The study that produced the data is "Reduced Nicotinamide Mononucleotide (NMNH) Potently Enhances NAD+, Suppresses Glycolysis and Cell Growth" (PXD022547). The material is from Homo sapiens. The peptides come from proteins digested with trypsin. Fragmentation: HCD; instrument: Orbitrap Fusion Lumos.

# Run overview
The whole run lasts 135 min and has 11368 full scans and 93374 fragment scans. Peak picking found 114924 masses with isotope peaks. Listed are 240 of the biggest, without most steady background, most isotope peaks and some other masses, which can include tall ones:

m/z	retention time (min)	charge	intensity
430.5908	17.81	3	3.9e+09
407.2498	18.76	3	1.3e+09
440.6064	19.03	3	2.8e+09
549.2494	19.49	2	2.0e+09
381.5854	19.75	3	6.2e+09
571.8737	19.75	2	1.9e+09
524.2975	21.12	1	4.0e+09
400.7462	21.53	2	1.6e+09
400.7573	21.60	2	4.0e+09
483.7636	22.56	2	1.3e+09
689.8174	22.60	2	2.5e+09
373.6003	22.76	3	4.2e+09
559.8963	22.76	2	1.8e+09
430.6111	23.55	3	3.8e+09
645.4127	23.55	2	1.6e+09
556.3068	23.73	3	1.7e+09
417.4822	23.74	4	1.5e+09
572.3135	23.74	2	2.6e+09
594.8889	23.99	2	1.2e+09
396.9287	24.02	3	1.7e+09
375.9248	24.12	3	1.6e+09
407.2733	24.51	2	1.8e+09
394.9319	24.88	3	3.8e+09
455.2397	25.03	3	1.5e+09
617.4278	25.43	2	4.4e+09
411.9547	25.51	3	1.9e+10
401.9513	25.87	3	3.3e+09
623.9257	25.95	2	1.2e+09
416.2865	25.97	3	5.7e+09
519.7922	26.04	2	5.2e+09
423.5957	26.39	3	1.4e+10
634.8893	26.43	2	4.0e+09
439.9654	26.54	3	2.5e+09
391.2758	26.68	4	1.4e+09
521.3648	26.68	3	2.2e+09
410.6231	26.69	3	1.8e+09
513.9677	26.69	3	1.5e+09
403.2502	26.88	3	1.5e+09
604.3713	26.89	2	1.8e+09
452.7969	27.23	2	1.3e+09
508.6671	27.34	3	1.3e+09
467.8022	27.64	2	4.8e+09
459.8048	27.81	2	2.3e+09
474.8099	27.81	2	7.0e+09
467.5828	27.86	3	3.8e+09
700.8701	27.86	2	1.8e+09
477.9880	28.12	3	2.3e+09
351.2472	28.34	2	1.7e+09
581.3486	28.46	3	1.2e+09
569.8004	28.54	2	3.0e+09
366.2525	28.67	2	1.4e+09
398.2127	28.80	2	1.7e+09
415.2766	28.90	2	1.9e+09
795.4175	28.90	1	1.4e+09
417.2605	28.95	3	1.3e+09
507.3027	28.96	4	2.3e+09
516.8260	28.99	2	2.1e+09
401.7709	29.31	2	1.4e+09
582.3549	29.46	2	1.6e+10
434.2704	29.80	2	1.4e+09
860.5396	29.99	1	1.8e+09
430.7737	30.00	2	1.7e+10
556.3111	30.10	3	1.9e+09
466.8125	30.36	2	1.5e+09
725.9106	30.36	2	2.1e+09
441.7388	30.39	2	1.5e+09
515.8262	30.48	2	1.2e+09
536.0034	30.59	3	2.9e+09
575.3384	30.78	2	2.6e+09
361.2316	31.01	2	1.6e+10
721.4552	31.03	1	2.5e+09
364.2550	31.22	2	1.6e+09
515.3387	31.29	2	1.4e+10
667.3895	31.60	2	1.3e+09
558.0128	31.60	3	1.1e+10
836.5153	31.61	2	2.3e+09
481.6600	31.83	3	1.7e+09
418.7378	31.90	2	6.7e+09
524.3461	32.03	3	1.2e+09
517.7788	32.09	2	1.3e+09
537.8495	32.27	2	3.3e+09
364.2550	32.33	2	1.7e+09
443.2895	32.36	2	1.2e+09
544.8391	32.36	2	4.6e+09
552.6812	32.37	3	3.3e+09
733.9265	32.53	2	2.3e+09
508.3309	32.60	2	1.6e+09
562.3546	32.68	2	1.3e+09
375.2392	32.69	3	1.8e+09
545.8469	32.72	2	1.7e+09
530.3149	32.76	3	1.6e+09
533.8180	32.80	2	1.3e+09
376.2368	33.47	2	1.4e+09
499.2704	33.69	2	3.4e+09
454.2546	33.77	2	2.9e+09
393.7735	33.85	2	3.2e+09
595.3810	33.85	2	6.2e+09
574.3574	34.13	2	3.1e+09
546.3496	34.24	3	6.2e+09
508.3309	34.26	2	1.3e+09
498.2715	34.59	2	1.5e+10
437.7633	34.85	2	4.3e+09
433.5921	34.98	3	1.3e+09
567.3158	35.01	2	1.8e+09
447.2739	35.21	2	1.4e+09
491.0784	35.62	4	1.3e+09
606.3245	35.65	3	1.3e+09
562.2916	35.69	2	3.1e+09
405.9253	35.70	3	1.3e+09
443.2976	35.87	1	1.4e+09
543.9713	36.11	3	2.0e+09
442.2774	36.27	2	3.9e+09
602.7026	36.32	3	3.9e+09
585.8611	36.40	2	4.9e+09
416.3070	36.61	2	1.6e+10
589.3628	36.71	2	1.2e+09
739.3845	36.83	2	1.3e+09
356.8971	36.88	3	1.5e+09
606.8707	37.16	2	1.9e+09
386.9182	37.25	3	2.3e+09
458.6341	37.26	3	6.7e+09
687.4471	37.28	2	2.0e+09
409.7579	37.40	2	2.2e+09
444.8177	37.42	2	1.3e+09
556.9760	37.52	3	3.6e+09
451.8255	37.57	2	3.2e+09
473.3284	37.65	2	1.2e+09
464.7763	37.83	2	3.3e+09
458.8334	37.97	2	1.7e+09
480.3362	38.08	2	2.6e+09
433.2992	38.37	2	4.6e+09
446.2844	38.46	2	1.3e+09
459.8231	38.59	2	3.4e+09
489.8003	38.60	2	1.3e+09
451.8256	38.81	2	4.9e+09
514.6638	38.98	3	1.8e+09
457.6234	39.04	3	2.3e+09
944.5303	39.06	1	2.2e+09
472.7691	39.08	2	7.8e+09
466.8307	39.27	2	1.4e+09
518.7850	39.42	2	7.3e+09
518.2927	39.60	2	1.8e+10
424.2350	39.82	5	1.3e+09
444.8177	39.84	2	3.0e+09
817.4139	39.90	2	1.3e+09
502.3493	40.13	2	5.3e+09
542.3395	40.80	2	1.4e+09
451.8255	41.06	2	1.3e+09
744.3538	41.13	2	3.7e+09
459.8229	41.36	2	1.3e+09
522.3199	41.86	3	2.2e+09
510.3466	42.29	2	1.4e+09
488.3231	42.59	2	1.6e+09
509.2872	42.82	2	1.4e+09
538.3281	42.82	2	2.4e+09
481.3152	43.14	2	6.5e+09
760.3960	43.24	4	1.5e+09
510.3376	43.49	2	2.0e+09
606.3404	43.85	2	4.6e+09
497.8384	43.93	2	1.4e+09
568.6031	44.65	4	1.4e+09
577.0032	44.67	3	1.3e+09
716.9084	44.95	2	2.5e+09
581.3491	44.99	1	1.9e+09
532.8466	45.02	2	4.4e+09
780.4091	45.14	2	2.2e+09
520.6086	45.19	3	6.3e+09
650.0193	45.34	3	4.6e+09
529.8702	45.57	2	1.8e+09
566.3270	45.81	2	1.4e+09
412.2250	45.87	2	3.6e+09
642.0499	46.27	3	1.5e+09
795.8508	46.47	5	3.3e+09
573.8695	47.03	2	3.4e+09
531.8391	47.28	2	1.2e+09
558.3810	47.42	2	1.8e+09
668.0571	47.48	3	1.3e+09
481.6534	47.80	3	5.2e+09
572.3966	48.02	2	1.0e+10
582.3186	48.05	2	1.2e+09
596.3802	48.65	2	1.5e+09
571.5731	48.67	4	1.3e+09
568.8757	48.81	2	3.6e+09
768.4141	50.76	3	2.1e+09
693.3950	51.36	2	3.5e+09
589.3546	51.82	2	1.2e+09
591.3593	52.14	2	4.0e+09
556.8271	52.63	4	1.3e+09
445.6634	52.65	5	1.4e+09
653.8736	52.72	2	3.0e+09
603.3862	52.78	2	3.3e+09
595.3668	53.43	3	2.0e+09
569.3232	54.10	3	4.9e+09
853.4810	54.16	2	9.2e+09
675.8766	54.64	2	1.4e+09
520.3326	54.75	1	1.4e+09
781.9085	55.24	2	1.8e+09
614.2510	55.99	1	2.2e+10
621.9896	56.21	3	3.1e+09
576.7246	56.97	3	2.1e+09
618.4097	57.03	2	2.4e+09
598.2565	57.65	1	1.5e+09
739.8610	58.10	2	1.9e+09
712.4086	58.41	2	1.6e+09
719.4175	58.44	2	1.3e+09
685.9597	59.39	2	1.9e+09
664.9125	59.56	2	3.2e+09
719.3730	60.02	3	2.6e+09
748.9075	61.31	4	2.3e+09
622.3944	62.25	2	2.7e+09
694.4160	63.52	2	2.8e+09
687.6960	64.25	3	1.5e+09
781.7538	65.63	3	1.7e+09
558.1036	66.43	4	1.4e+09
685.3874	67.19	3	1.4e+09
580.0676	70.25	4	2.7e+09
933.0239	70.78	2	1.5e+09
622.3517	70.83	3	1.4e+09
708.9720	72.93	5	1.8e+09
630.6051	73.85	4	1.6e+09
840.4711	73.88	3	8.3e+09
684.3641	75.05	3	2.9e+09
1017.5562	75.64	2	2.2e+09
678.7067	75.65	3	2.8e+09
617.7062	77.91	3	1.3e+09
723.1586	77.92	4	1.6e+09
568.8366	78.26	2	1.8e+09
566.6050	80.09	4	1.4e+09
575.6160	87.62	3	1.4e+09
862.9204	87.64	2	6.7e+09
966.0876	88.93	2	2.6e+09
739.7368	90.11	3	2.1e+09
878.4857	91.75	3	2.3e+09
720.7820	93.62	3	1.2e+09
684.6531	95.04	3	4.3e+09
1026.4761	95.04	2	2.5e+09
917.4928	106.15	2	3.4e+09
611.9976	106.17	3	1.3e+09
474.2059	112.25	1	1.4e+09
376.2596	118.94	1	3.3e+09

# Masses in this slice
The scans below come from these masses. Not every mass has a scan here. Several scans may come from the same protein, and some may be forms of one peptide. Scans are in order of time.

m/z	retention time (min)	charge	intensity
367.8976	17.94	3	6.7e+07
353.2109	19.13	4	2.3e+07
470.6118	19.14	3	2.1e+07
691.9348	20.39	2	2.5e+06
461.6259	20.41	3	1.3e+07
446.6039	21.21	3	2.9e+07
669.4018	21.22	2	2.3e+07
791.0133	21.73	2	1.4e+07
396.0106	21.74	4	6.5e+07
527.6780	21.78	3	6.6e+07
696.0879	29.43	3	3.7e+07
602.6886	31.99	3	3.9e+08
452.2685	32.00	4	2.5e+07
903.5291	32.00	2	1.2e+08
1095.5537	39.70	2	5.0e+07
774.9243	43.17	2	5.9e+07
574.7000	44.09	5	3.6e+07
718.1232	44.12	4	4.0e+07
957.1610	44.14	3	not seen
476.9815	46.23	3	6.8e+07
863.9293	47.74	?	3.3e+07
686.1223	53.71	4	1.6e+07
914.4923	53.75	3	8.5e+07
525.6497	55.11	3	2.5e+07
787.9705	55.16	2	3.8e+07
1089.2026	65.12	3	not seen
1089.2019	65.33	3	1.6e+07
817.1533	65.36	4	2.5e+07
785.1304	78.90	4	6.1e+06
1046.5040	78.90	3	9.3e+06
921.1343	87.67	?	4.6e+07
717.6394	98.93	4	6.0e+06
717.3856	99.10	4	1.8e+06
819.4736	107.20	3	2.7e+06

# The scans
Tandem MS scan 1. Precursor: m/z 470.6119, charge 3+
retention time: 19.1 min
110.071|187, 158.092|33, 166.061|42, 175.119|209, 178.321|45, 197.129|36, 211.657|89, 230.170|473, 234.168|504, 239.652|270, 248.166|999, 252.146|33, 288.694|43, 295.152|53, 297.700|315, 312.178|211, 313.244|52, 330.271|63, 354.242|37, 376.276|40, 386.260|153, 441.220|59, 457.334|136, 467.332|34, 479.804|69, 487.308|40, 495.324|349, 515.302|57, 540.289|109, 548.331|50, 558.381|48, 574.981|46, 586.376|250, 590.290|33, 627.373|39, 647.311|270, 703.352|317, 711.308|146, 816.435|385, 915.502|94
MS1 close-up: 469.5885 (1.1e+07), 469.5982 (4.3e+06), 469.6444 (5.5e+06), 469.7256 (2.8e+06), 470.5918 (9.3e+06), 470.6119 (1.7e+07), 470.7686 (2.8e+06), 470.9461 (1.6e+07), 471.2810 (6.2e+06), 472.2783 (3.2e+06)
ID: (+229.16)-KHVLYVEHR (toss-up, 50%); or K(+229.16)HVLYVEHR (toss-up, 45%)
Positional isomers that this scan does not fully resolve.
Protein: Ribosome quality control complex subunit TCF25 (TCF25, Q9BQ70)
Explained peaks (first sequence): 175.119 = y1, 312.178 = y2, 441.220 = y3, 540.289 = y4, 703.352 = y5, 816.435 = y6, 915.502 = y7, 495.324 = b2, 248.166 = b2++, 297.700 = b3++, 354.242 = b4++, 158.092 = y1-NH3, 295.152 = y2-NH3, 239.652 = b2-NH3++, 288.694 = b3-H2O++, 330.271 = a1, 467.332 = a2, 110.071 = imm. H, 230.170 = cleaved tag

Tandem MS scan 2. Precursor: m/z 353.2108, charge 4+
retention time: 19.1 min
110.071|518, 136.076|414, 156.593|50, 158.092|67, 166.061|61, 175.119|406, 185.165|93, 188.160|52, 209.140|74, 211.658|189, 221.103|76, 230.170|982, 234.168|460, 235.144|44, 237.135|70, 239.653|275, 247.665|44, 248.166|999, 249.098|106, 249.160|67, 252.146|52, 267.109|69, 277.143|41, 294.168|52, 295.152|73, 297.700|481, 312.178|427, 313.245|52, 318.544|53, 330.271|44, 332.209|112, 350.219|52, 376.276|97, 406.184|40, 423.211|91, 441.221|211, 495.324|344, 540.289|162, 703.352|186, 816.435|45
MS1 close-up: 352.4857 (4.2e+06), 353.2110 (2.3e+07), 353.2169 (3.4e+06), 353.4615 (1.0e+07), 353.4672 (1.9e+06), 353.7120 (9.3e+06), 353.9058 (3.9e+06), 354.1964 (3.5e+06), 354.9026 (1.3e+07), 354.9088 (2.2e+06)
ID: (+229.16)-KHVLYVEHR (very likely, 95%)
Protein: Ribosome quality control complex subunit TCF25 (TCF25, Q9BQ70)
Explained peaks: 175.119 = y1, 312.178 = y2, 156.593 = y2++, 441.221 = y3, 540.289 = y4, 703.352 = y5, 816.435 = y6, 495.324 = b2, 248.166 = b2++, 297.700 = b3++, 158.092 = y1-NH3, 294.168 = y2-H2O, 295.152 = y2-NH3, 423.211 = y3-H2O, 239.653 = b2-NH3++, 330.271 = a1, 209.140 = internal-HV-CO, 237.135 = internal-HV, 249.098 = internal-EH-H2O, 267.109 = internal-EH, 350.219 = internal-HVL, 110.071 = imm. H, 136.076 = imm. Y, 230.170 = cleaved tag

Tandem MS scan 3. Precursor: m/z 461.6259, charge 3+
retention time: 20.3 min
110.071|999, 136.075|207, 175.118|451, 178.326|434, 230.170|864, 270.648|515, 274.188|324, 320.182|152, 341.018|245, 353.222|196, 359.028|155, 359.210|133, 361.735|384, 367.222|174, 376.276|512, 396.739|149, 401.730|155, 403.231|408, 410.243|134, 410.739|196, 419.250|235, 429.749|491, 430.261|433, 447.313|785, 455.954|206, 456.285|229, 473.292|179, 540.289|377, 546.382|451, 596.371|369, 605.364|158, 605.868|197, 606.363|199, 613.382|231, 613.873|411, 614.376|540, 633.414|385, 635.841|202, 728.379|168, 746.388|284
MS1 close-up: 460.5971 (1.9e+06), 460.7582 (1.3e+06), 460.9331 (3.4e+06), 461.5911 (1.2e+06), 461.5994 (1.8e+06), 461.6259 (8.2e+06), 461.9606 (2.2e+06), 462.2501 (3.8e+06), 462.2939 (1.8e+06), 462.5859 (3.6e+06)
ID: (+229.16)-RLNHSVAK(+229.16) (near certain, 99%)
Protein: SNARE-associated protein Snapin (SNAPIN, O95295)
Explained peaks: 376.276 = y1, 447.313 = y2, 546.382 = y3, 633.414 = y4, 419.250 = b5++, 596.371 = b3-NH3, 367.222 = b4-NH3++, 410.243 = b5-H2O++, 410.739 = b5-NH3++, 455.954 = precursor-NH3+++, 110.071 = imm. H, 230.170 = cleaved tag, 456.285 = precursor-NH3+++ isotope

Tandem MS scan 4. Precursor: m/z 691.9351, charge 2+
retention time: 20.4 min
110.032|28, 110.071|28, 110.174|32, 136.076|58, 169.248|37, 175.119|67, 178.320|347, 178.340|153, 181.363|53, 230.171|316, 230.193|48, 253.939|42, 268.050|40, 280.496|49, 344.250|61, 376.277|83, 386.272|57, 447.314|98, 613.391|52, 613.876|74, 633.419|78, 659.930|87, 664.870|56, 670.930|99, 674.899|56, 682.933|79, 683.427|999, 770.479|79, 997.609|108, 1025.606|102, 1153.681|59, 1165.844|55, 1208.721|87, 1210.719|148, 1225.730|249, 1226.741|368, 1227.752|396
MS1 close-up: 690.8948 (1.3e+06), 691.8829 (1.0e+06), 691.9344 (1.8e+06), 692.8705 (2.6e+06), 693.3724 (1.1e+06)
Same neutral mass as scan 3, in a different charge state and at about the same time. The peaks in common include scan 3's y1, y2 and y4.
ID: (+229.16)-RLNHSVAK(+229.16) (very likely, 95%)
Protein: SNARE-associated protein Snapin (SNAPIN, O95295)
Explained peaks: 376.277 = y1, 447.314 = y2, 633.419 = y4, 770.479 = y5, 997.609 = y7, 386.272 = b1, 613.391 = b3, 682.933 = precursor-H2O++, 683.427 = precursor-NH3++, 110.071 = imm. H, 230.171 = cleaved tag

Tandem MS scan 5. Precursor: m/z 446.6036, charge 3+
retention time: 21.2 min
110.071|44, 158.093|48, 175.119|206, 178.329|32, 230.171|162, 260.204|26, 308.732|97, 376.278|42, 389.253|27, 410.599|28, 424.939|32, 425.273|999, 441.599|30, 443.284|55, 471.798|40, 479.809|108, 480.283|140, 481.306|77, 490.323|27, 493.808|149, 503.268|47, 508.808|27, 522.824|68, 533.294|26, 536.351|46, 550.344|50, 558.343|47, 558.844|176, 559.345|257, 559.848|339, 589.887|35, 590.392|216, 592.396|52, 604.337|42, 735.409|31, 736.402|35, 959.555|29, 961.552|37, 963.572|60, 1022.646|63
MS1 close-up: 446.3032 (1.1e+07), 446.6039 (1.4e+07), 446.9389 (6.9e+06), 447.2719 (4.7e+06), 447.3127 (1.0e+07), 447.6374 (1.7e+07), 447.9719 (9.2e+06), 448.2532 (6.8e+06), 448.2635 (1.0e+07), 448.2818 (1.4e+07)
ID: (+229.16)-M(+15.99)K(+229.16)ASGTLR (very likely, 90%)
Protein: Large ribosomal subunit protein eL20 (RPL18A, Q02543)
Explained peaks: 175.119 = y1, 389.253 = y3, 533.294 = y5, 604.337 = y6, 481.306 = y7++, 158.093 = y1-NH3, 425.273 = precursor-CH4SO+++, 230.171 = cleaved tag

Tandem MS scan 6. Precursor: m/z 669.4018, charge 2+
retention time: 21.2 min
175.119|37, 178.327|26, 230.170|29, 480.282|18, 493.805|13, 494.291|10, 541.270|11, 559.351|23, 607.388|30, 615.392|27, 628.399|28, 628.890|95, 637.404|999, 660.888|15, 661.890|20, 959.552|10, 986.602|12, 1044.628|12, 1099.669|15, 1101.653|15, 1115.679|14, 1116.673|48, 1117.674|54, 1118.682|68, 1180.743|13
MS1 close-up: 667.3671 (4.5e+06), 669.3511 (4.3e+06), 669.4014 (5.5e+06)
ID: (+229.16)-M(+15.99)K(+229.16)ASGTLR (toss-up, 60%)
Protein: Large ribosomal subunit protein eL20 (RPL18A, Q02543), if the peptide is right
Explained peaks: 175.119 = y1, 986.602 = b6-CH4SO, 637.404 = precursor-CH4SO++, 660.888 = precursor-NH3++, 230.170 = cleaved tag

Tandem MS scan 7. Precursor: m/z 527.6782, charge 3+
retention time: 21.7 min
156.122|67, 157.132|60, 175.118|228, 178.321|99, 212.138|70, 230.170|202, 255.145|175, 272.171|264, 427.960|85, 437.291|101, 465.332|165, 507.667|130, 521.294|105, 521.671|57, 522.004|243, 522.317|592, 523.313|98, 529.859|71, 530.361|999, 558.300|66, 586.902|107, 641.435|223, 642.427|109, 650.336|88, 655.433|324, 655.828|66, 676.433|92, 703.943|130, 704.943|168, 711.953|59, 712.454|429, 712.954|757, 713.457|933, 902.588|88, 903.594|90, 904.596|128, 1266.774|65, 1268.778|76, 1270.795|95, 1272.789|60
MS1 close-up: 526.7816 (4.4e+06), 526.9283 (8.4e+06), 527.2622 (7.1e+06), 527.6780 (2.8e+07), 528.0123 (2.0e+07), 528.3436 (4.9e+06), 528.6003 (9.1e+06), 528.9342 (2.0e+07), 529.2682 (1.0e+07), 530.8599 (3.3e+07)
ID: (+229.16)-K(+229.16)K(+229.16)DLHPR (very likely, 95%)
Protein: U5 small nuclear ribonucleoprotein 200 kDa helicase (SNRNP200, O75643)
Explained peaks: 175.118 = y1, 272.171 = y2, 522.317 = y4, 530.361 = b3++, 586.902 = b4++, 655.433 = b5++, 255.145 = y2-NH3, 521.671 = precursor-H2O+++, 522.004 = precursor-NH3+++, 230.170 = cleaved tag

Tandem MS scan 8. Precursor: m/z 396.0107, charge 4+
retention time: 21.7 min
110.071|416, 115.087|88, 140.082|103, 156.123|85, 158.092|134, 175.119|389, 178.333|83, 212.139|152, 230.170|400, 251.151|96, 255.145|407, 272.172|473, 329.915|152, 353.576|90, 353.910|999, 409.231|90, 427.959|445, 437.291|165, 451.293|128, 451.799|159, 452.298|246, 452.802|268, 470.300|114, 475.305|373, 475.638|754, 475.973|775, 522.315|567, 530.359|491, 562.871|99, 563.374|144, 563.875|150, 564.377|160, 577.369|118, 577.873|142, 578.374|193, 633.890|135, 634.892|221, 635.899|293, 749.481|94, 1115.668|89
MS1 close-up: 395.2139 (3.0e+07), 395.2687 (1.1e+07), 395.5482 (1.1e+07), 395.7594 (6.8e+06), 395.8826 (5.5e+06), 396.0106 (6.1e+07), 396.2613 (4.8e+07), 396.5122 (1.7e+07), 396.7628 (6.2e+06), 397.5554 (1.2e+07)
Same neutral mass as scan 7, in a different charge state and at about the same time. Recurring here: that scan's b3++, y1, y2 and y4.
ID: (+229.16)-K(+229.16)K(+229.16)DLHPR (near certain, 98%)
Protein: U5 small nuclear ribonucleoprotein 200 kDa helicase (SNRNP200, O75643)
Explained peaks: 175.119 = y1, 272.172 = y2, 409.231 = y3, 522.315 = y4, 530.359 = b3++, 353.910 = b3+++, 437.291 = b5+++, 158.092 = y1-NH3, 255.145 = y2-NH3, 110.071 = imm. H, 230.170 = cleaved tag

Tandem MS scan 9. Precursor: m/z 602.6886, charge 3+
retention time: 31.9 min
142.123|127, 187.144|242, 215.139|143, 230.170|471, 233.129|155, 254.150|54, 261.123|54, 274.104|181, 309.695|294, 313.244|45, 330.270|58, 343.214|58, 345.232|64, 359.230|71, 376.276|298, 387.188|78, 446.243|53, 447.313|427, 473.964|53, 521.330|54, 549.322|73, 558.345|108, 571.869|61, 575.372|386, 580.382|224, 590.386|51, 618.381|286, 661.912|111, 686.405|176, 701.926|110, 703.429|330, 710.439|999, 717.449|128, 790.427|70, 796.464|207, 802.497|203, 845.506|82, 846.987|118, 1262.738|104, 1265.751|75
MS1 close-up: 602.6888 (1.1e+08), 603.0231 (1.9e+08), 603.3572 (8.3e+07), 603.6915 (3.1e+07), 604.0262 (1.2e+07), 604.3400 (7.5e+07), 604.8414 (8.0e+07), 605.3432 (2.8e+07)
ID: ITGDPYK(+229.16)VQQAK(+229.16) (near certain, 99%)
Protein: Far upstream element-binding protein 1 (FUBP1, Q96AE4)
Explained peaks: 376.276 = y1, 447.313 = y2, 575.372 = y3, 703.429 = y4, 802.497 = y5, 580.382 = y6++, 661.912 = y7++, 710.439 = y8++, 796.464 = y10++, 846.987 = y11++, 215.139 = b2, 387.188 = b4, 558.345 = y3-NH3, 686.405 = y4-NH3, 571.869 = y6-NH3++, 701.926 = y8-NH3++, 254.150 = b3-H2O, 187.144 = a2, 233.129 = internal-PY-CO, 261.123 = internal-PY, 274.104 = internal-TGD, 521.330 = internal-YK(+229.16), 618.381 = internal-PYK(+229.16), 717.449 = internal-PYK(+229.16)V, 845.506 = internal-PYK(+229.16)VQ, 230.170 = cleaved tag

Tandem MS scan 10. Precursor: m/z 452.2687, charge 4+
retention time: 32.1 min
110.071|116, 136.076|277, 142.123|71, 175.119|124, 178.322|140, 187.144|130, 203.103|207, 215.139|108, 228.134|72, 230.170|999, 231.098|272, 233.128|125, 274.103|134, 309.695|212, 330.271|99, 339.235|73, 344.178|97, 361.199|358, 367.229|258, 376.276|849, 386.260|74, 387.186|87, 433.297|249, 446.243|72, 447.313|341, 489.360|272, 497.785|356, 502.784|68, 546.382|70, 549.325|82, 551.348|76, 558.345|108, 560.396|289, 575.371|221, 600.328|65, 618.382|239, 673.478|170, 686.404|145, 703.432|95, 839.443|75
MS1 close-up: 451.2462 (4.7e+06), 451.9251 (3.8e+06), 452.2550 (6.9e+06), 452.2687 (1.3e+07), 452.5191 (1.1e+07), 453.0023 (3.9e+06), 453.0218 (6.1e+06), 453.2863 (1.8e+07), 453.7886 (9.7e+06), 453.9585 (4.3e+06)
The same neutral mass as scan 9, in a different charge state and at about the same time. The peaks in common include that scan's b2, b4, y1, y2, y3 and y4.
ID: ITGDPYK(+229.16)VQQAK(+229.16) (near certain, 99%)
Protein: Far upstream element-binding protein 1 (FUBP1, Q96AE4)
Explained peaks: 376.276 = y1, 447.313 = y2, 575.371 = y3, 703.432 = y4, 215.139 = b2, 387.186 = b4, 502.784 = b7++, 558.345 = y3-NH3, 686.404 = y4-NH3, 187.144 = a2, 274.103 = internal-TGD, 618.382 = internal-PYK(+229.16), 136.076 = imm. Y, 230.170 = cleaved tag

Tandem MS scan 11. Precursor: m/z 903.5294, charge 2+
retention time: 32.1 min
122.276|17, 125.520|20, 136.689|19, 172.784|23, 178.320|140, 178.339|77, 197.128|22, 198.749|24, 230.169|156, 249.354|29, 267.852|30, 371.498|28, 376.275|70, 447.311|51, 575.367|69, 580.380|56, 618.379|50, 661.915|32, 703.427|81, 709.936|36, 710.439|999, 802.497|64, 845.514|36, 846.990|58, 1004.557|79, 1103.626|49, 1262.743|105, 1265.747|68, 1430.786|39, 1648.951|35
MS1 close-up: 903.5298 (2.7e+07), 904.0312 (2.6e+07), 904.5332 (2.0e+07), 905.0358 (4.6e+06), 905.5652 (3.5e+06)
Same neutral mass as scan 9, in a different charge state and at about the same time. Recurring here: that scan's y2, y3, y4, y5, y6++, y7++, y8++ and y11++.
ID: ITGDPYK(+229.16)VQQAK(+229.16) (near certain, 99%)
Protein: Far upstream element-binding protein 1 (FUBP1, Q96AE4)
Explained peaks: 376.275 = y1, 447.311 = y2, 575.367 = y3, 703.427 = y4, 802.497 = y5, 580.380 = y6++, 661.915 = y7++, 710.439 = y8++, 846.990 = y11++, 1004.557 = b7, 1103.626 = b8, 1430.786 = b11, 197.128 = b2-H2O, 618.379 = internal-PYK(+229.16), 230.169 = cleaved tag

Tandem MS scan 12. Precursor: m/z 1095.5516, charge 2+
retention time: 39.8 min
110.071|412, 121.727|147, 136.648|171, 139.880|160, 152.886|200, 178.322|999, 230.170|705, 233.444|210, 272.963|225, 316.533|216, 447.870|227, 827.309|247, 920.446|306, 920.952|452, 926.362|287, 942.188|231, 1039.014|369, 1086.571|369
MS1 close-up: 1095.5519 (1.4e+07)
ID: unknown

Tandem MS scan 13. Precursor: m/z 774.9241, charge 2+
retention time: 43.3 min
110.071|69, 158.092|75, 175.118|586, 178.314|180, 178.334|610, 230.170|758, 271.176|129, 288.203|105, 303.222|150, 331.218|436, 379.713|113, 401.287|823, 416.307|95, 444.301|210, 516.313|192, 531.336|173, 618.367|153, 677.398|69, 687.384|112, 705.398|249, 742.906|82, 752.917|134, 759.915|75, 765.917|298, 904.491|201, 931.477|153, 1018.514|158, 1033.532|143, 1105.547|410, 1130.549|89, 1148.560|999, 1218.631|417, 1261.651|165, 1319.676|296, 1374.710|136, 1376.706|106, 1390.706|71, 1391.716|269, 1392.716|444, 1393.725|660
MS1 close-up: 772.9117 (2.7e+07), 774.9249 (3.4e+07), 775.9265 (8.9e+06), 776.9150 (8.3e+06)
ID: (+229.16)-TLSSSAQEDIIR (near certain, 99%)
Protein: SH2 domain-containing protein 4A (SH2D4A, Q9H788)
Explained peaks: 175.118 = y1, 288.203 = y2, 401.287 = y3, 516.313 = y4, 931.477 = y8, 1018.514 = y9, 1105.547 = y10, 1218.631 = y11, 331.218 = b1, 444.301 = b2, 531.336 = b3, 618.367 = b4, 705.398 = b5, 904.491 = b7, 1033.532 = b8, 1148.560 = b9, 1261.651 = b10, 158.092 = y1-NH3, 271.176 = y2-NH3, 687.384 = b5-H2O, 1130.549 = b9-H2O, 303.222 = a1, 416.307 = a2, 677.398 = a5, 765.917 = precursor-H2O++, 230.170 = cleaved tag

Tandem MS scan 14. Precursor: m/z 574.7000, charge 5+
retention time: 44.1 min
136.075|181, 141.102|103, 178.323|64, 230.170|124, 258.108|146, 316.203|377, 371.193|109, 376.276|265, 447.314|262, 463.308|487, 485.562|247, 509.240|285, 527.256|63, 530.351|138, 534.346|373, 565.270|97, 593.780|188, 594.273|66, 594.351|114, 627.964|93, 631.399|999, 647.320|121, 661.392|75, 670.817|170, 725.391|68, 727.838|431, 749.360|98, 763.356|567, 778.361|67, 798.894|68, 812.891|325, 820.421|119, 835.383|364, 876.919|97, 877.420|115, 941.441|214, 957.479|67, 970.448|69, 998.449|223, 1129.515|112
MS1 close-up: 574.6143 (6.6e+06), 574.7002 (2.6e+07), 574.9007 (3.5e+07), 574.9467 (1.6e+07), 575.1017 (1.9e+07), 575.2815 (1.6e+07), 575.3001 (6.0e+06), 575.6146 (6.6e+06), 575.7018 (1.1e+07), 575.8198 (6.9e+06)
ID: GRPAPGFHHGDGPGNAVQEIMIPASK(+229.16) (near certain, 99%)
Protein: Far upstream element-binding protein 1 (FUBP1, Q96AE4)
Explained peaks: 376.276 = y1, 463.308 = y2, 534.346 = y3, 631.399 = y4, 316.203 = y4++, 820.421 = b8, 957.479 = b9, 565.270 = b11++, 593.780 = b12++, 670.817 = b14++, 727.838 = b15++, 485.562 = b15+++, 763.356 = b16++, 509.240 = b16+++, 812.891 = b17++, 876.919 = b18++, 941.441 = b19++, 627.964 = b19+++, 258.108 = internal-QE, 371.193 = internal-QEI, 230.170 = cleaved tag, 877.420 = b18++ isotope

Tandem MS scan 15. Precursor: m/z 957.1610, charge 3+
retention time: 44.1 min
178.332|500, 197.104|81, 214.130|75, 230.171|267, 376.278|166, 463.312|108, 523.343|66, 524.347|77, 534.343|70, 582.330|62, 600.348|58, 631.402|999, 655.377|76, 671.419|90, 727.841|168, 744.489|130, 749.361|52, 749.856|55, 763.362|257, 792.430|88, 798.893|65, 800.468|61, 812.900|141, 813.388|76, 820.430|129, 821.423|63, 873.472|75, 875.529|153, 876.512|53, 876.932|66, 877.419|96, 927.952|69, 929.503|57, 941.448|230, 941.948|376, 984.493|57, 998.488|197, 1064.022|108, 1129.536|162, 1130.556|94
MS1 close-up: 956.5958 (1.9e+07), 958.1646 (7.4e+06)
Same neutral mass as scan 14, at another charge and at about the same time. Recurring here: that scan's b16++, b17++, b18++, b19++, y1, y2, y3 and y4.
ID: GRPAPGFHHGDGPGNAVQEIMIPASK(+229.16) (near certain, 99%)
Protein: Far upstream element-binding protein 1 (FUBP1, Q96AE4)
Explained peaks: 376.278 = y1, 463.312 = y2, 534.343 = y3, 631.402 = y4, 744.489 = y5, 875.529 = y6, 214.130 = b2, 820.430 = b8, 1129.536 = b11, 727.841 = b15++, 763.362 = b16++, 812.900 = b17++, 876.932 = b18++, 941.448 = b19++, 197.104 = b2-NH3, 792.430 = a8, 230.171 = cleaved tag, 941.948 = b19++ isotope

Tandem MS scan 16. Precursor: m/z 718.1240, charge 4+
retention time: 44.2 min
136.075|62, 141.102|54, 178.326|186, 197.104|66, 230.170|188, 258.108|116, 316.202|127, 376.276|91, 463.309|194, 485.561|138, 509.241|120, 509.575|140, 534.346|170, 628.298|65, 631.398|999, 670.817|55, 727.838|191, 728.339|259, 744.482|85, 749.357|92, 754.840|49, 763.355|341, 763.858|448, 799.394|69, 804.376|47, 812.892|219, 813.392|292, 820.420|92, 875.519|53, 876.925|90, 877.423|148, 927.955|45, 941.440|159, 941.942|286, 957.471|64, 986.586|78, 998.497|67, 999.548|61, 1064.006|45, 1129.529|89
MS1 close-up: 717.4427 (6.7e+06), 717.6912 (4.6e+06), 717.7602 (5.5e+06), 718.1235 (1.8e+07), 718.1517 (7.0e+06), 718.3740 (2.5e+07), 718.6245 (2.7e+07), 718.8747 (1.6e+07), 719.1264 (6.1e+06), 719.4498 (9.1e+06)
Same neutral mass as scan 14, in a different charge state and at about the same time. Recurring here: scan 14's b17++, b18++, b19++, y1, y2, y3, y4 and y4++.
ID: GRPAPGFHHGDGPGNAVQEIMIPASK(+229.16) (near certain, 99%)
Protein: Far upstream element-binding protein 1 (FUBP1, Q96AE4)
Explained peaks: 376.276 = y1, 463.309 = y2, 534.346 = y3, 631.398 = y4, 316.202 = y4++, 744.482 = y5, 875.519 = y6, 820.420 = b8, 1129.529 = b11, 670.817 = b14++, 727.838 = b15++, 485.561 = b15+++, 763.355 = b16++, 509.241 = b16+++, 812.892 = b17++, 876.925 = b18++, 941.440 = b19++, 197.104 = b2-NH3, 754.840 = b16-NH3++, 804.376 = b17-NH3++, 258.108 = internal-QE, 230.170 = cleaved tag, 509.575 = b16+++ isotope, 728.339 = b15++ isotope, 763.858 = b16++ isotope, 813.392 = b17++ isotope, 877.423 = b18++ isotope, 941.942 = b19++ isotope

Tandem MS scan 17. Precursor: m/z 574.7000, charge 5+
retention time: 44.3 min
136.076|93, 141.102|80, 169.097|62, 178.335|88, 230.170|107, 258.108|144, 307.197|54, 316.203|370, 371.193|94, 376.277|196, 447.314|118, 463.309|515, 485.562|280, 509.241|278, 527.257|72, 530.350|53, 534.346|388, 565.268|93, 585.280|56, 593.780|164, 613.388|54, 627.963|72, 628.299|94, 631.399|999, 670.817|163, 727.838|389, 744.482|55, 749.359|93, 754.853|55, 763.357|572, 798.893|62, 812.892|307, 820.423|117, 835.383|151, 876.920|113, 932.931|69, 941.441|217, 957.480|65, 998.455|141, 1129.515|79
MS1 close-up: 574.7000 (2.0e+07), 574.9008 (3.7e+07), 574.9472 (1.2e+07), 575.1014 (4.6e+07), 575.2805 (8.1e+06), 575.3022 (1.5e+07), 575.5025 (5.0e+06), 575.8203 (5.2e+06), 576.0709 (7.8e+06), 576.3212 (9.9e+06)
Same precursor as scan 14 and at about the same time. The peaks in common include that scan's b18++, b19++, b19+++, y1, y2, y3, y4 and y4++.
ID: GRPAPGFHHGDGPGNAVQEIMIPASK(+229.16) (near certain, 99%)
Protein: Far upstream element-binding protein 1 (FUBP1, Q96AE4)
Explained peaks: 376.277 = y1, 463.309 = y2, 534.346 = y3, 631.399 = y4, 316.203 = y4++, 744.482 = y5, 820.423 = b8, 957.480 = b9, 565.268 = b11++, 593.780 = b12++, 670.817 = b14++, 727.838 = b15++, 485.562 = b15+++, 763.357 = b16++, 509.241 = b16+++, 812.892 = b17++, 876.920 = b18++, 941.441 = b19++, 627.963 = b19+++, 613.388 = y4-H2O, 307.197 = y4-H2O++, 932.931 = b19-NH3++, 141.102 = internal-PA-CO, 169.097 = internal-PA, 258.108 = internal-QE, 371.193 = internal-QEI, 230.170 = cleaved tag, 628.299 = b19+++ isotope

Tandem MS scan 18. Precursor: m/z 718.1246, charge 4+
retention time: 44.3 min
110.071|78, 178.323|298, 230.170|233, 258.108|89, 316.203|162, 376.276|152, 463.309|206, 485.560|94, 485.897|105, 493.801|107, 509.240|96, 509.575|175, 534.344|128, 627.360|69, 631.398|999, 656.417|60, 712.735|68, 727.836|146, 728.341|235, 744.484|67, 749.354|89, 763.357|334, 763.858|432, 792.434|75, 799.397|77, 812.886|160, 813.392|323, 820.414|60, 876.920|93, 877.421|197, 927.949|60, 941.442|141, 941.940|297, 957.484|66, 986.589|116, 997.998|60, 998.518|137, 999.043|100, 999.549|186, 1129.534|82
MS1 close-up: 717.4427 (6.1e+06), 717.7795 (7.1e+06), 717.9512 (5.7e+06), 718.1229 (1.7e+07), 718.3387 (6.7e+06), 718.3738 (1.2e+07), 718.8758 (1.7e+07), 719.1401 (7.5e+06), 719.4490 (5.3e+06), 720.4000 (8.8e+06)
Same precursor as scan 16 and at about the same time. Shared peaks include scan 16's b18++, b19++, y1, y2, y3, y4, y4++ and y5.
ID: GRPAPGFHHGDGPGNAVQEIMIPASK(+229.16) (near certain, 99%)
Protein: Far upstream element-binding protein 1 (FUBP1, Q96AE4)
Explained peaks: 376.276 = y1, 463.309 = y2, 534.344 = y3, 631.398 = y4, 316.203 = y4++, 744.484 = y5, 820.414 = b8, 957.484 = b9, 1129.534 = b11, 727.836 = b15++, 485.560 = b15+++, 763.357 = b16++, 509.240 = b16+++, 812.886 = b17++, 876.920 = b18++, 941.442 = b19++, 258.108 = internal-QE, 110.071 = imm. H, 230.170 = cleaved tag, 485.897 = b15+++ isotope, 509.575 = b16+++ isotope, 728.341 = b15++ isotope, 763.858 = b16++ isotope, 941.940 = b19++ isotope

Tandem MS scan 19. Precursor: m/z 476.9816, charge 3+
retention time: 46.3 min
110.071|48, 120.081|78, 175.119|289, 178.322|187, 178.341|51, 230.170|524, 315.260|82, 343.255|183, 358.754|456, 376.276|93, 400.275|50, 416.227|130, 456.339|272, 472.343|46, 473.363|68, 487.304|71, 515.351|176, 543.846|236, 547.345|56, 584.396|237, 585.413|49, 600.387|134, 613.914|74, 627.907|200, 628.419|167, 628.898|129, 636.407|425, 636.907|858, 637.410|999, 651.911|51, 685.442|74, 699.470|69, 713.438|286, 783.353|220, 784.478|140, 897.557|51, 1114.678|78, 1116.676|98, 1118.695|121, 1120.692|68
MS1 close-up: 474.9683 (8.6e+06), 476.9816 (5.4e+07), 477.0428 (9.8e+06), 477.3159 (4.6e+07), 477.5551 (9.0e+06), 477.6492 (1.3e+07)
ID: (+229.16)-LLQEALK(+229.16)R (near certain, 98%)
Protein: Surfeit locus protein 6 (SURF6, O75683)
Explained peaks: 175.119 = y1, 358.754 = y4++, 487.304 = y6++, 543.846 = y7++, 343.255 = b1, 456.339 = b2, 584.396 = b3, 713.438 = b4, 784.478 = b5, 897.557 = b6, 627.907 = b7++, 515.351 = y2-NH3, 699.470 = y4-NH3, 315.260 = a1, 685.442 = a4, 230.170 = cleaved tag

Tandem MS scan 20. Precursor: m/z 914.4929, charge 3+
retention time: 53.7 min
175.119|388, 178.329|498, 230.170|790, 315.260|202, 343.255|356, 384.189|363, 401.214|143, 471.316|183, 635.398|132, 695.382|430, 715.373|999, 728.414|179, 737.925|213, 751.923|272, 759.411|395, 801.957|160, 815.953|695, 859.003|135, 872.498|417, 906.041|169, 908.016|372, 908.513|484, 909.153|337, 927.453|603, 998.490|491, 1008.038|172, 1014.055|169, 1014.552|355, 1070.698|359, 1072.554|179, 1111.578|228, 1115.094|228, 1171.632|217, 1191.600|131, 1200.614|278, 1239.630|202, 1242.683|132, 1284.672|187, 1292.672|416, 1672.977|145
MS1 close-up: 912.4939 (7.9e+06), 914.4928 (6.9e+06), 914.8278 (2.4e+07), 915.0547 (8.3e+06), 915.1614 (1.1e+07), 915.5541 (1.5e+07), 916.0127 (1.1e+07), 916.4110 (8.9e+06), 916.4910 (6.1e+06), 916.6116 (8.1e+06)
ID: (+229.16)-IQQESGC(+57.02)K(+229.16)IQIAPDSGGLPER (near certain, 99%)
Protein: Far upstream element-binding protein 1 (FUBP1, Q96AE4)
Explained peaks: 175.119 = y1, 401.214 = y3, 715.373 = y7, 927.453 = y9, 998.490 = y10, 1111.578 = y11, 1239.630 = y12, 343.255 = b1, 471.316 = b2, 728.414 = b4, 695.382 = b8++, 751.923 = b9++, 815.953 = b10++, 872.498 = b11++, 908.016 = b12++, 1014.055 = b14++, 384.189 = y3-NH3, 1191.600 = y20-NH3++, 315.260 = a1, 230.170 = cleaved tag, 908.513 = b12++ isotope, 1014.552 = b14++ isotope

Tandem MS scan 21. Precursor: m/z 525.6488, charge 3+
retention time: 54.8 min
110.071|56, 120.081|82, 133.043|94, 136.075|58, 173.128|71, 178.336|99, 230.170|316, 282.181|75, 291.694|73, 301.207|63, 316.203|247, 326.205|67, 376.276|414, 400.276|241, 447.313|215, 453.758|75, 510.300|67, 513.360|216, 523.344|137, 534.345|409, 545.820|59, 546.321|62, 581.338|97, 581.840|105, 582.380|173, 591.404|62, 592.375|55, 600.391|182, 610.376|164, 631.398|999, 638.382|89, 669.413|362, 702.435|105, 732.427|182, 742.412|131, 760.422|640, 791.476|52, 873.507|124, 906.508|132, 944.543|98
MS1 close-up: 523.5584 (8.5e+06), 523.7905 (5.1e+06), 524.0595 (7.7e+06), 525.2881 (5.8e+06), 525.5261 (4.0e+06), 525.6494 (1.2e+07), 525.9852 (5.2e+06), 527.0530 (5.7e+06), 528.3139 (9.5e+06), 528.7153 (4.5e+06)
ID: (+229.16)-AVLSC(+57.02)IAPSAK(+229.16) (near certain, 99%)
Protein: Condensin complex subunit 3 (NCAPG, Q9BPX3)
Explained peaks: 376.276 = y1, 447.313 = y2, 534.345 = y3, 631.398 = y4, 316.203 = y4++, 702.435 = y5, 301.207 = b1, 400.276 = b2, 513.360 = b3, 600.391 = b4, 760.422 = b5, 873.507 = b6, 944.543 = b7, 582.380 = b4-H2O, 742.412 = b5-H2O, 732.427 = a5, 282.181 = internal-IAP, 133.043 = imm. C(cam), 230.170 = cleaved tag

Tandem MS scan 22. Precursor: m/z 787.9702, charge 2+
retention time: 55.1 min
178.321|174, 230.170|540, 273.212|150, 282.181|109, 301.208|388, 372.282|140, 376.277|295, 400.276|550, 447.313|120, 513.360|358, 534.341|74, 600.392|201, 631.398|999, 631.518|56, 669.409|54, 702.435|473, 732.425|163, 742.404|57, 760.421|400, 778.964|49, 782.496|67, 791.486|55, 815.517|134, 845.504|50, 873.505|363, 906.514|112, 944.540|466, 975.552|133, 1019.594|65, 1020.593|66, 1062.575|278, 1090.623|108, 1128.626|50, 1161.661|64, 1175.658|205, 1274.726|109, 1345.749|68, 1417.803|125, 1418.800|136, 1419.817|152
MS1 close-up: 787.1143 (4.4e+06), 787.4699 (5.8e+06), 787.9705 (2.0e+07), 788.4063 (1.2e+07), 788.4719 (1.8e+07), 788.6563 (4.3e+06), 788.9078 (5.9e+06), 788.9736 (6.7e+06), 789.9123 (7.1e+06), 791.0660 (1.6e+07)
Same neutral mass as scan 21, in a different charge state and at about the same time. Shared peaks include that scan's b5, b6, b7, y1, y2, y3, y4 and y5.
ID: (+229.16)-AVLSC(+57.02)IAPSAK(+229.16) (near certain, 99%)
Protein: Condensin complex subunit 3 (NCAPG, Q9BPX3)
Explained peaks: 376.277 = y1, 447.313 = y2, 534.341 = y3, 631.398 = y4, 702.435 = y5, 815.517 = y6, 975.552 = y7, 1062.575 = y8, 1175.658 = y9, 1274.726 = y10, 301.208 = b1, 400.276 = b2, 513.360 = b3, 600.392 = b4, 760.421 = b5, 873.505 = b6, 944.540 = b7, 1128.626 = b9, 742.404 = b5-H2O, 273.212 = a1, 372.282 = a2, 732.425 = a5, 778.964 = precursor-H2O++, 282.181 = internal-IAP, 230.170 = cleaved tag

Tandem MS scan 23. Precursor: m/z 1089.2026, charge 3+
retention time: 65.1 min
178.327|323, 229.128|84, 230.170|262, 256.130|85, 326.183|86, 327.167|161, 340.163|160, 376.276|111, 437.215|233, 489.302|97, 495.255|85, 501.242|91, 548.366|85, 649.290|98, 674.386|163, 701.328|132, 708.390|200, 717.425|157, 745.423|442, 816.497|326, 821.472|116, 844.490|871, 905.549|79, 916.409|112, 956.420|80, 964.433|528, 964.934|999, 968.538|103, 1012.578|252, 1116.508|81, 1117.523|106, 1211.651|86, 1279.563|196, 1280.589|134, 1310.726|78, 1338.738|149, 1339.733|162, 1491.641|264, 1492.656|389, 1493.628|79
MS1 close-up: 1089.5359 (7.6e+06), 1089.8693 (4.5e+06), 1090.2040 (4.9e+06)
ID: K(+229.16)MGQAVPAPTGAPPGGQPDYSAAWAEYYR (very likely, 90%)
Protein: Far upstream element-binding protein 1 (FUBP1, Q96AE4)
Explained peaks: 501.242 = y3, 701.328 = y5, 1116.508 = y9, 1279.563 = y10, 1491.641 = y12, 964.433 = y17++, 489.302 = b2, 674.386 = b4, 745.423 = b5, 844.490 = b6, 1012.578 = b8, 1338.738 = b12, 717.425 = a5, 816.497 = a6, 256.130 = internal-PTG, 327.167 = internal-APTG, 340.163 = internal-PGGQ, 437.215 = internal-PPGGQ, 495.255 = internal-PAPTGA, 230.170 = cleaved tag, 964.934 = y17++ isotope, 1339.733 = b12 isotope, 1492.656 = y12 isotope

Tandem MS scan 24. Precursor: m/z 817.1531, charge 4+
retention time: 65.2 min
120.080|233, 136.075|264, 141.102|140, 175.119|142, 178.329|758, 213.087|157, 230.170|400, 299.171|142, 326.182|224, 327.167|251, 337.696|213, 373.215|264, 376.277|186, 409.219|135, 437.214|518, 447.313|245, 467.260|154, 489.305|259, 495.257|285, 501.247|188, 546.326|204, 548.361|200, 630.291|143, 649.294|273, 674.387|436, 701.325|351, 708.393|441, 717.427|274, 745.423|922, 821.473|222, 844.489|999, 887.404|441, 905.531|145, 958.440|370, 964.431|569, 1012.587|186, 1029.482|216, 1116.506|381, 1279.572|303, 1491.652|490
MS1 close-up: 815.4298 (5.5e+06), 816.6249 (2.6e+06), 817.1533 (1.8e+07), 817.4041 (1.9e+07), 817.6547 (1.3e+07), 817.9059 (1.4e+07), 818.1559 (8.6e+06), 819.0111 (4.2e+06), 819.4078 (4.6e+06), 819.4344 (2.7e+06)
The same neutral mass as scan 23, at another charge and at about the same time. The peaks in common include that scan's b6, b8, y3, y5, y9, y10, y12 and y17++.
ID: K(+229.16)MGQAVPAPTGAPPGGQPDYSAAWAEYYR (near certain, 99%)
Protein: Far upstream element-binding protein 1 (FUBP1, Q96AE4)
Explained peaks: 175.119 = y1, 501.247 = y3, 630.291 = y4, 701.325 = y5, 887.404 = y6, 958.440 = y7, 1029.482 = y8, 1116.506 = y9, 1279.572 = y10, 1491.652 = y12, 964.431 = y17++, 489.305 = b2, 546.326 = b3, 674.387 = b4, 337.696 = b4++, 745.423 = b5, 373.215 = b5++, 844.489 = b6, 1012.587 = b8, 717.427 = a5, 213.087 = internal-PD, 299.171 = internal-QAV, 327.167 = internal-APTG, 437.214 = internal-PPGGQ, 495.257 = internal-PAPTGA, 136.075 = imm. Y, 230.170 = cleaved tag

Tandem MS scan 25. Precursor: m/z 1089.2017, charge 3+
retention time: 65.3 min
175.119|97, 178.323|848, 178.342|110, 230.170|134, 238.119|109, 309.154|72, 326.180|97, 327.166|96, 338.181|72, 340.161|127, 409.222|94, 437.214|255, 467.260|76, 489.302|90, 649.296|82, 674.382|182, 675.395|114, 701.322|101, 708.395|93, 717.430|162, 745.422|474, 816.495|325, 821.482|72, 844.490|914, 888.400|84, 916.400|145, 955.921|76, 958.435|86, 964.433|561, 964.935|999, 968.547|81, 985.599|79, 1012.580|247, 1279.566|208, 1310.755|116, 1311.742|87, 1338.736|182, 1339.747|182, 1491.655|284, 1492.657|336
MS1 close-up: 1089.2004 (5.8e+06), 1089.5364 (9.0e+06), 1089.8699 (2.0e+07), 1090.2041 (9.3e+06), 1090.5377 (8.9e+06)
Same neutral mass as scan 24, in a different charge state and at about the same time. The peaks in common include that scan's b6, b8, y1, y5, y7, y10, y12 and y17++.
ID: K(+229.16)MGQAVPAPTGAPPGGQPDYSAAWAEYYR (very likely, 90%)
Protein: Far upstream element-binding protein 1 (FUBP1, Q96AE4)
Explained peaks: 175.119 = y1, 338.181 = y2, 701.322 = y5, 958.435 = y7, 1279.566 = y10, 1491.655 = y12, 964.433 = y17++, 489.302 = b2, 674.382 = b4, 745.422 = b5, 844.490 = b6, 1012.580 = b8, 1338.736 = b12, 955.921 = y17-NH3++, 717.430 = a5, 816.495 = a6, 309.154 = internal-PPGG, 327.166 = internal-APTG, 340.161 = internal-PGGQ, 437.214 = internal-PPGGQ, 230.170 = cleaved tag, 964.935 = y17++ isotope, 1339.747 = b12 isotope, 1492.657 = y12 isotope

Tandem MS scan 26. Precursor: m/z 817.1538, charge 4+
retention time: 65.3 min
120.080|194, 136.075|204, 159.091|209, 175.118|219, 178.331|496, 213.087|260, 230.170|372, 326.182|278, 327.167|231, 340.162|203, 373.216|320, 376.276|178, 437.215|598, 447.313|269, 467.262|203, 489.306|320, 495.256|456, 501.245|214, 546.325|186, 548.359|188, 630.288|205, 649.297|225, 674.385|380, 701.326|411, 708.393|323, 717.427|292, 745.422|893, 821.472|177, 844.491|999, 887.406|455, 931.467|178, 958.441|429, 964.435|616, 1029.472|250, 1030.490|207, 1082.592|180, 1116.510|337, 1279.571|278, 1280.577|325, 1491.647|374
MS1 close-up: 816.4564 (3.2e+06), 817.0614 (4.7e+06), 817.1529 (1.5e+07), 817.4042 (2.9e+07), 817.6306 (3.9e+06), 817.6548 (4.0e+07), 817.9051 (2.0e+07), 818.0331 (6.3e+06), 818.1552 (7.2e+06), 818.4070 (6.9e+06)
Same neutral mass as scan 23, at another charge and at about the same time. The peaks in common include that scan's b5, b6, y3, y5, y9, y10, y12 and y17++.
ID: K(+229.16)MGQAVPAPTGAPPGGQPDYSAAWAEYYR (near certain, 99%)
Protein: Far upstream element-binding protein 1 (FUBP1, Q96AE4)
Explained peaks: 175.118 = y1, 501.245 = y3, 630.288 = y4, 701.326 = y5, 887.406 = y6, 958.441 = y7, 1029.472 = y8, 1116.510 = y9, 1279.571 = y10, 1491.647 = y12, 964.435 = y17++, 489.306 = b2, 546.325 = b3, 674.385 = b4, 745.422 = b5, 373.216 = b5++, 844.491 = b6, 717.427 = a5, 213.087 = internal-PD, 327.167 = internal-APTG, 340.162 = internal-PGGQ, 437.215 = internal-PPGGQ, 495.256 = internal-PAPTGA, 136.075 = imm. Y, 159.091 = imm. W, 230.170 = cleaved tag, 1280.577 = y10 isotope

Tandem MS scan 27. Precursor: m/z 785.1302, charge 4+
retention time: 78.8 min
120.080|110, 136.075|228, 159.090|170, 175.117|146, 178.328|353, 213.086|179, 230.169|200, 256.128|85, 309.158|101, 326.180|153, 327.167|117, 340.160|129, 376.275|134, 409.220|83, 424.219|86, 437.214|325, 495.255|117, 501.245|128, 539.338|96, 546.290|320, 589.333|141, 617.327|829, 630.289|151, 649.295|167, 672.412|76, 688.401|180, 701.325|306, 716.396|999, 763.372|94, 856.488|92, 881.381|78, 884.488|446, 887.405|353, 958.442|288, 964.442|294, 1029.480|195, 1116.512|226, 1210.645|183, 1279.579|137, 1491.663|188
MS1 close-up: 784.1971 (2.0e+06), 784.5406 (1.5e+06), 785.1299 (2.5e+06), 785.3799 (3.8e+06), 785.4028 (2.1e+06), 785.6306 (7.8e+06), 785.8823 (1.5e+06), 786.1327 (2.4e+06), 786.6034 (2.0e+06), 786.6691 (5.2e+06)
Compared with scan 25, this peptide measures about 128.09 Da lighter. The peaks in common include scan 25's y1, y5, y7, y10, y12 and y17++. Shifted by that mass: scan 25's b4 to 546.290 (b3 here), b5 to 617.327 (b4 here), b6 to 716.396 (b5 here), b8 to 884.488 (b7 here), b12 to 1210.645 (b11 here).
ID: (+229.16)-MGQAVPAPTGAPPGGQPDYSAAWAEYYR (near certain, 99%)
Protein: Far upstream element-binding protein 1 (FUBP1, Q96AE4)
Explained peaks: 175.117 = y1, 501.245 = y3, 630.289 = y4, 701.325 = y5, 887.405 = y6, 958.442 = y7, 1029.480 = y8, 1116.512 = y9, 1279.579 = y10, 1491.663 = y12, 964.442 = y17++, 546.290 = b3, 617.327 = b4, 716.396 = b5, 884.488 = b7, 1210.645 = b11, 589.333 = a4, 688.401 = a5, 856.488 = a7, 213.086 = internal-PD, 256.128 = internal-PTG, 309.158 = internal-PPGG, 327.167 = internal-APTG, 340.160 = internal-PGGQ, 424.219 = internal-PAPTG, 437.214 = internal-PPGGQ, 495.255 = internal-PAPTGA, 136.075 = imm. Y, 159.090 = imm. W, 230.169 = cleaved tag

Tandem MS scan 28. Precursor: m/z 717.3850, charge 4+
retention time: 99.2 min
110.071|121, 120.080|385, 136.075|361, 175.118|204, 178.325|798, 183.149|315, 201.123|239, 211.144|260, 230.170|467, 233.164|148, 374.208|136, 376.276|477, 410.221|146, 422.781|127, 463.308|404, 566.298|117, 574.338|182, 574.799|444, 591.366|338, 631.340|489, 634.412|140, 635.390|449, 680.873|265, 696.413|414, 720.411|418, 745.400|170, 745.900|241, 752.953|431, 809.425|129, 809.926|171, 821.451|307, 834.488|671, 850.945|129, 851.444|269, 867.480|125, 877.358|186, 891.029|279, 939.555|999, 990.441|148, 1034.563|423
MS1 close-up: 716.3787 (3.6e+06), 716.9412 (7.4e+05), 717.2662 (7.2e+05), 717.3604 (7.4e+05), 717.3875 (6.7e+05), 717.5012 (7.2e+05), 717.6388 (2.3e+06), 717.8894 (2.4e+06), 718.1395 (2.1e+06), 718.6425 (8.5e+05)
ID: (+229.16)-HLSDHLSELVEQTLSDLEQSK(+229.16) (near certain, 99%)
Protein: U5 small nuclear ribonucleoprotein 200 kDa helicase (SNRNP200, O75643)
Explained peaks: 376.276 = y1, 463.308 = y2, 591.366 = y3, 720.411 = y4, 410.221 = b5++, 574.799 = b8++, 631.340 = b9++, 680.873 = b10++, 745.400 = b11++, 809.425 = b12++, 574.338 = y3-NH3, 850.945 = b13-H2O++, 851.444 = b13-NH3++, 110.071 = imm. H, 230.170 = cleaved tag, 745.900 = b11++ isotope, 809.926 = b12++ isotope

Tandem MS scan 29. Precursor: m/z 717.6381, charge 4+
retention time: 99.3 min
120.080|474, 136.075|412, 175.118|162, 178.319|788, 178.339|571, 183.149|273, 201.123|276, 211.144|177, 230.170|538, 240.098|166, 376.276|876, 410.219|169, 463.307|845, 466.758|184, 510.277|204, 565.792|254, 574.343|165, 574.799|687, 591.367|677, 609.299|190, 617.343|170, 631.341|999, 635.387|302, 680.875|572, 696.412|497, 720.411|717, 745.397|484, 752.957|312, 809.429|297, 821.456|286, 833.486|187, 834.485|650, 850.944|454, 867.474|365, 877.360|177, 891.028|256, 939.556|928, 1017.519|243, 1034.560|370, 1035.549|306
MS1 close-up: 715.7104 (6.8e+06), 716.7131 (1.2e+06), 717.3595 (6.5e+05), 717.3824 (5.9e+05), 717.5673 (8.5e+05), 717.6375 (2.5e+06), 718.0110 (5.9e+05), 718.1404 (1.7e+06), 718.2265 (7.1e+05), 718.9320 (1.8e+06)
ID: (+229.16)-HLSDHLSELVEQTLSDLEQSK(+229.16) at M+1 (near certain, 99%)
Protein: U5 small nuclear ribonucleoprotein 200 kDa helicase (SNRNP200, O75643)
Explained peaks: 376.276 = y1, 463.307 = y2, 591.367 = y3, 720.411 = y4, 833.486 = y5, 1035.549 = y7, 410.219 = b5++, 466.758 = b6++, 510.277 = b7++, 574.799 = b8++, 631.341 = b9++, 680.875 = b10++, 745.397 = b11++, 809.429 = b12++, 1017.519 = b16++, 574.343 = y3-NH3, 565.792 = b8-H2O++, 850.944 = b13-H2O++, 201.123 = internal-LS, 230.170 = cleaved tag, 834.485 = y5 isotope

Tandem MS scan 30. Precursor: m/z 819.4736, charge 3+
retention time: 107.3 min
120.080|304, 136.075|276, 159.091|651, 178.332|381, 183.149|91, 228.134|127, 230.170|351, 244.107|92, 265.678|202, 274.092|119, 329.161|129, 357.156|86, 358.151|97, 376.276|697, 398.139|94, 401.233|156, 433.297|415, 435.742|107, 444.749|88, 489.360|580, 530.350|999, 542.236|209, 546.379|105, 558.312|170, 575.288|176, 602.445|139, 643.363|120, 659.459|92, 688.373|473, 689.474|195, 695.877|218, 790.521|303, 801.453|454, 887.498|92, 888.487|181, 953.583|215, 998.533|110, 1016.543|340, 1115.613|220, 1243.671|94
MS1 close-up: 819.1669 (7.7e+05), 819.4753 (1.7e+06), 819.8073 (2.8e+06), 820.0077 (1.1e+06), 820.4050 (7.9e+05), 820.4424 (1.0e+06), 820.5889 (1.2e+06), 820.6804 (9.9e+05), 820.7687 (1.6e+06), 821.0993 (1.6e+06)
ID: (+229.16)-SEELLSQVQFLYTSLLK(+229.16) (near certain, 99%)
Protein: Centrosomal protein of 55 kDa (CEP55, Q53EZ4)
Explained peaks: 376.276 = y1, 489.360 = y2, 602.445 = y3, 689.474 = y4, 790.521 = y5, 953.583 = y6, 575.288 = b3, 688.373 = b4, 801.453 = b5, 888.487 = b6, 1016.543 = b7, 1115.613 = b8, 1243.671 = b9, 998.533 = b7-H2O, 228.134 = internal-QV, 120.080 = imm. F, 136.075 = imm. Y, 230.170 = cleaved tag

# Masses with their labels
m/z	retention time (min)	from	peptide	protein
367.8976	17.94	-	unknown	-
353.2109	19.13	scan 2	(+229.16)-KHVLYVEHR	TCF25
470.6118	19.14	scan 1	(+229.16)-KHVLYVEHR (site uncertain)	TCF25
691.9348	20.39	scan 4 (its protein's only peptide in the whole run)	(+229.16)-RLNHSVAK(+229.16)	SNAPIN (rests on one peptide)
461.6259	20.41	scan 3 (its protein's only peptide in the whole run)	(+229.16)-RLNHSVAK(+229.16)	SNAPIN (rests on one peptide)
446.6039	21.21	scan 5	(+229.16)-M(+15.99)K(+229.16)ASGTLR	RPL18A
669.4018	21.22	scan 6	(+229.16)-M(+15.99)K(+229.16)ASGTLR (uncertain)	RPL18A, if the peptide is right
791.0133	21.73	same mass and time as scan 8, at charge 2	(+229.16)-K(+229.16)K(+229.16)DLHPR	SNRNP200
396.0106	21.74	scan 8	(+229.16)-K(+229.16)K(+229.16)DLHPR	SNRNP200
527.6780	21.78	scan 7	(+229.16)-K(+229.16)K(+229.16)DLHPR	SNRNP200
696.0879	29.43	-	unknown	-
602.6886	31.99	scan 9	ITGDPYK(+229.16)VQQAK(+229.16)	FUBP1
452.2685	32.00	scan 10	ITGDPYK(+229.16)VQQAK(+229.16)	FUBP1
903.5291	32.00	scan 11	ITGDPYK(+229.16)VQQAK(+229.16)	FUBP1
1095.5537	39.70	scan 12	unknown	-
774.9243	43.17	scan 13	(+229.16)-TLSSSAQEDIIR	SH2D4A
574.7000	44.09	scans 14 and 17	GRPAPGFHHGDGPGNAVQEIMIPASK(+229.16)	FUBP1
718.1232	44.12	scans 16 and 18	GRPAPGFHHGDGPGNAVQEIMIPASK(+229.16)	FUBP1
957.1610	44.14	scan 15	GRPAPGFHHGDGPGNAVQEIMIPASK(+229.16)	FUBP1
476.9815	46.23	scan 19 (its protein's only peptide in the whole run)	(+229.16)-LLQEALK(+229.16)R	SURF6 (rests on one peptide)
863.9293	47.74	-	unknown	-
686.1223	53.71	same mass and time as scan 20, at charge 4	(+229.16)-IQQESGC(+57.02)K(+229.16)IQIAPDSGGLPER	FUBP1
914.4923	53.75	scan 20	(+229.16)-IQQESGC(+57.02)K(+229.16)IQIAPDSGGLPER	FUBP1
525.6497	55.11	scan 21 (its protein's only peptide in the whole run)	(+229.16)-AVLSC(+57.02)IAPSAK(+229.16)	NCAPG (rests on one peptide)
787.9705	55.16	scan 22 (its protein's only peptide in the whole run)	(+229.16)-AVLSC(+57.02)IAPSAK(+229.16)	NCAPG (rests on one peptide)
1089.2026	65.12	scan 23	K(+229.16)MGQAVPAPTGAPPGGQPDYSAAWAEYYR	FUBP1
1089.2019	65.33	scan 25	K(+229.16)MGQAVPAPTGAPPGGQPDYSAAWAEYYR	FUBP1
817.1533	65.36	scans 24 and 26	K(+229.16)MGQAVPAPTGAPPGGQPDYSAAWAEYYR	FUBP1
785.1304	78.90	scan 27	(+229.16)-MGQAVPAPTGAPPGGQPDYSAAWAEYYR	FUBP1
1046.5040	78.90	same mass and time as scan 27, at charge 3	(+229.16)-MGQAVPAPTGAPPGGQPDYSAAWAEYYR	FUBP1
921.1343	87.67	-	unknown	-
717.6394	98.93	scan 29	(+229.16)-HLSDHLSELVEQTLSDLEQSK(+229.16) at M+1	SNRNP200
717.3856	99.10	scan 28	(+229.16)-HLSDHLSELVEQTLSDLEQSK(+229.16)	SNRNP200
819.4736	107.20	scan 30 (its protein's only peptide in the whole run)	(+229.16)-SEELLSQVQFLYTSLLK(+229.16)	CEP55 (rests on one peptide)

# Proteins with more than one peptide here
- Scans 7, 8, 28 and 29: 2 peptides of U5 small nuclear ribonucleoprotein 200 kDa helicase (SNRNP200, O75643). These scans cover residues 255-261 and 1780-1800 of its 2136 residues.
- Scans 9, 10, 11, 14, 15, 16, 17, 18, 20, 23, 24, 25, 26 and 27: 5 peptides of Far upstream element-binding protein 1 (FUBP1, Q96AE4). These scans cover residues 126-146, 171-196, 237-248 and 592-620 of its 644 residues.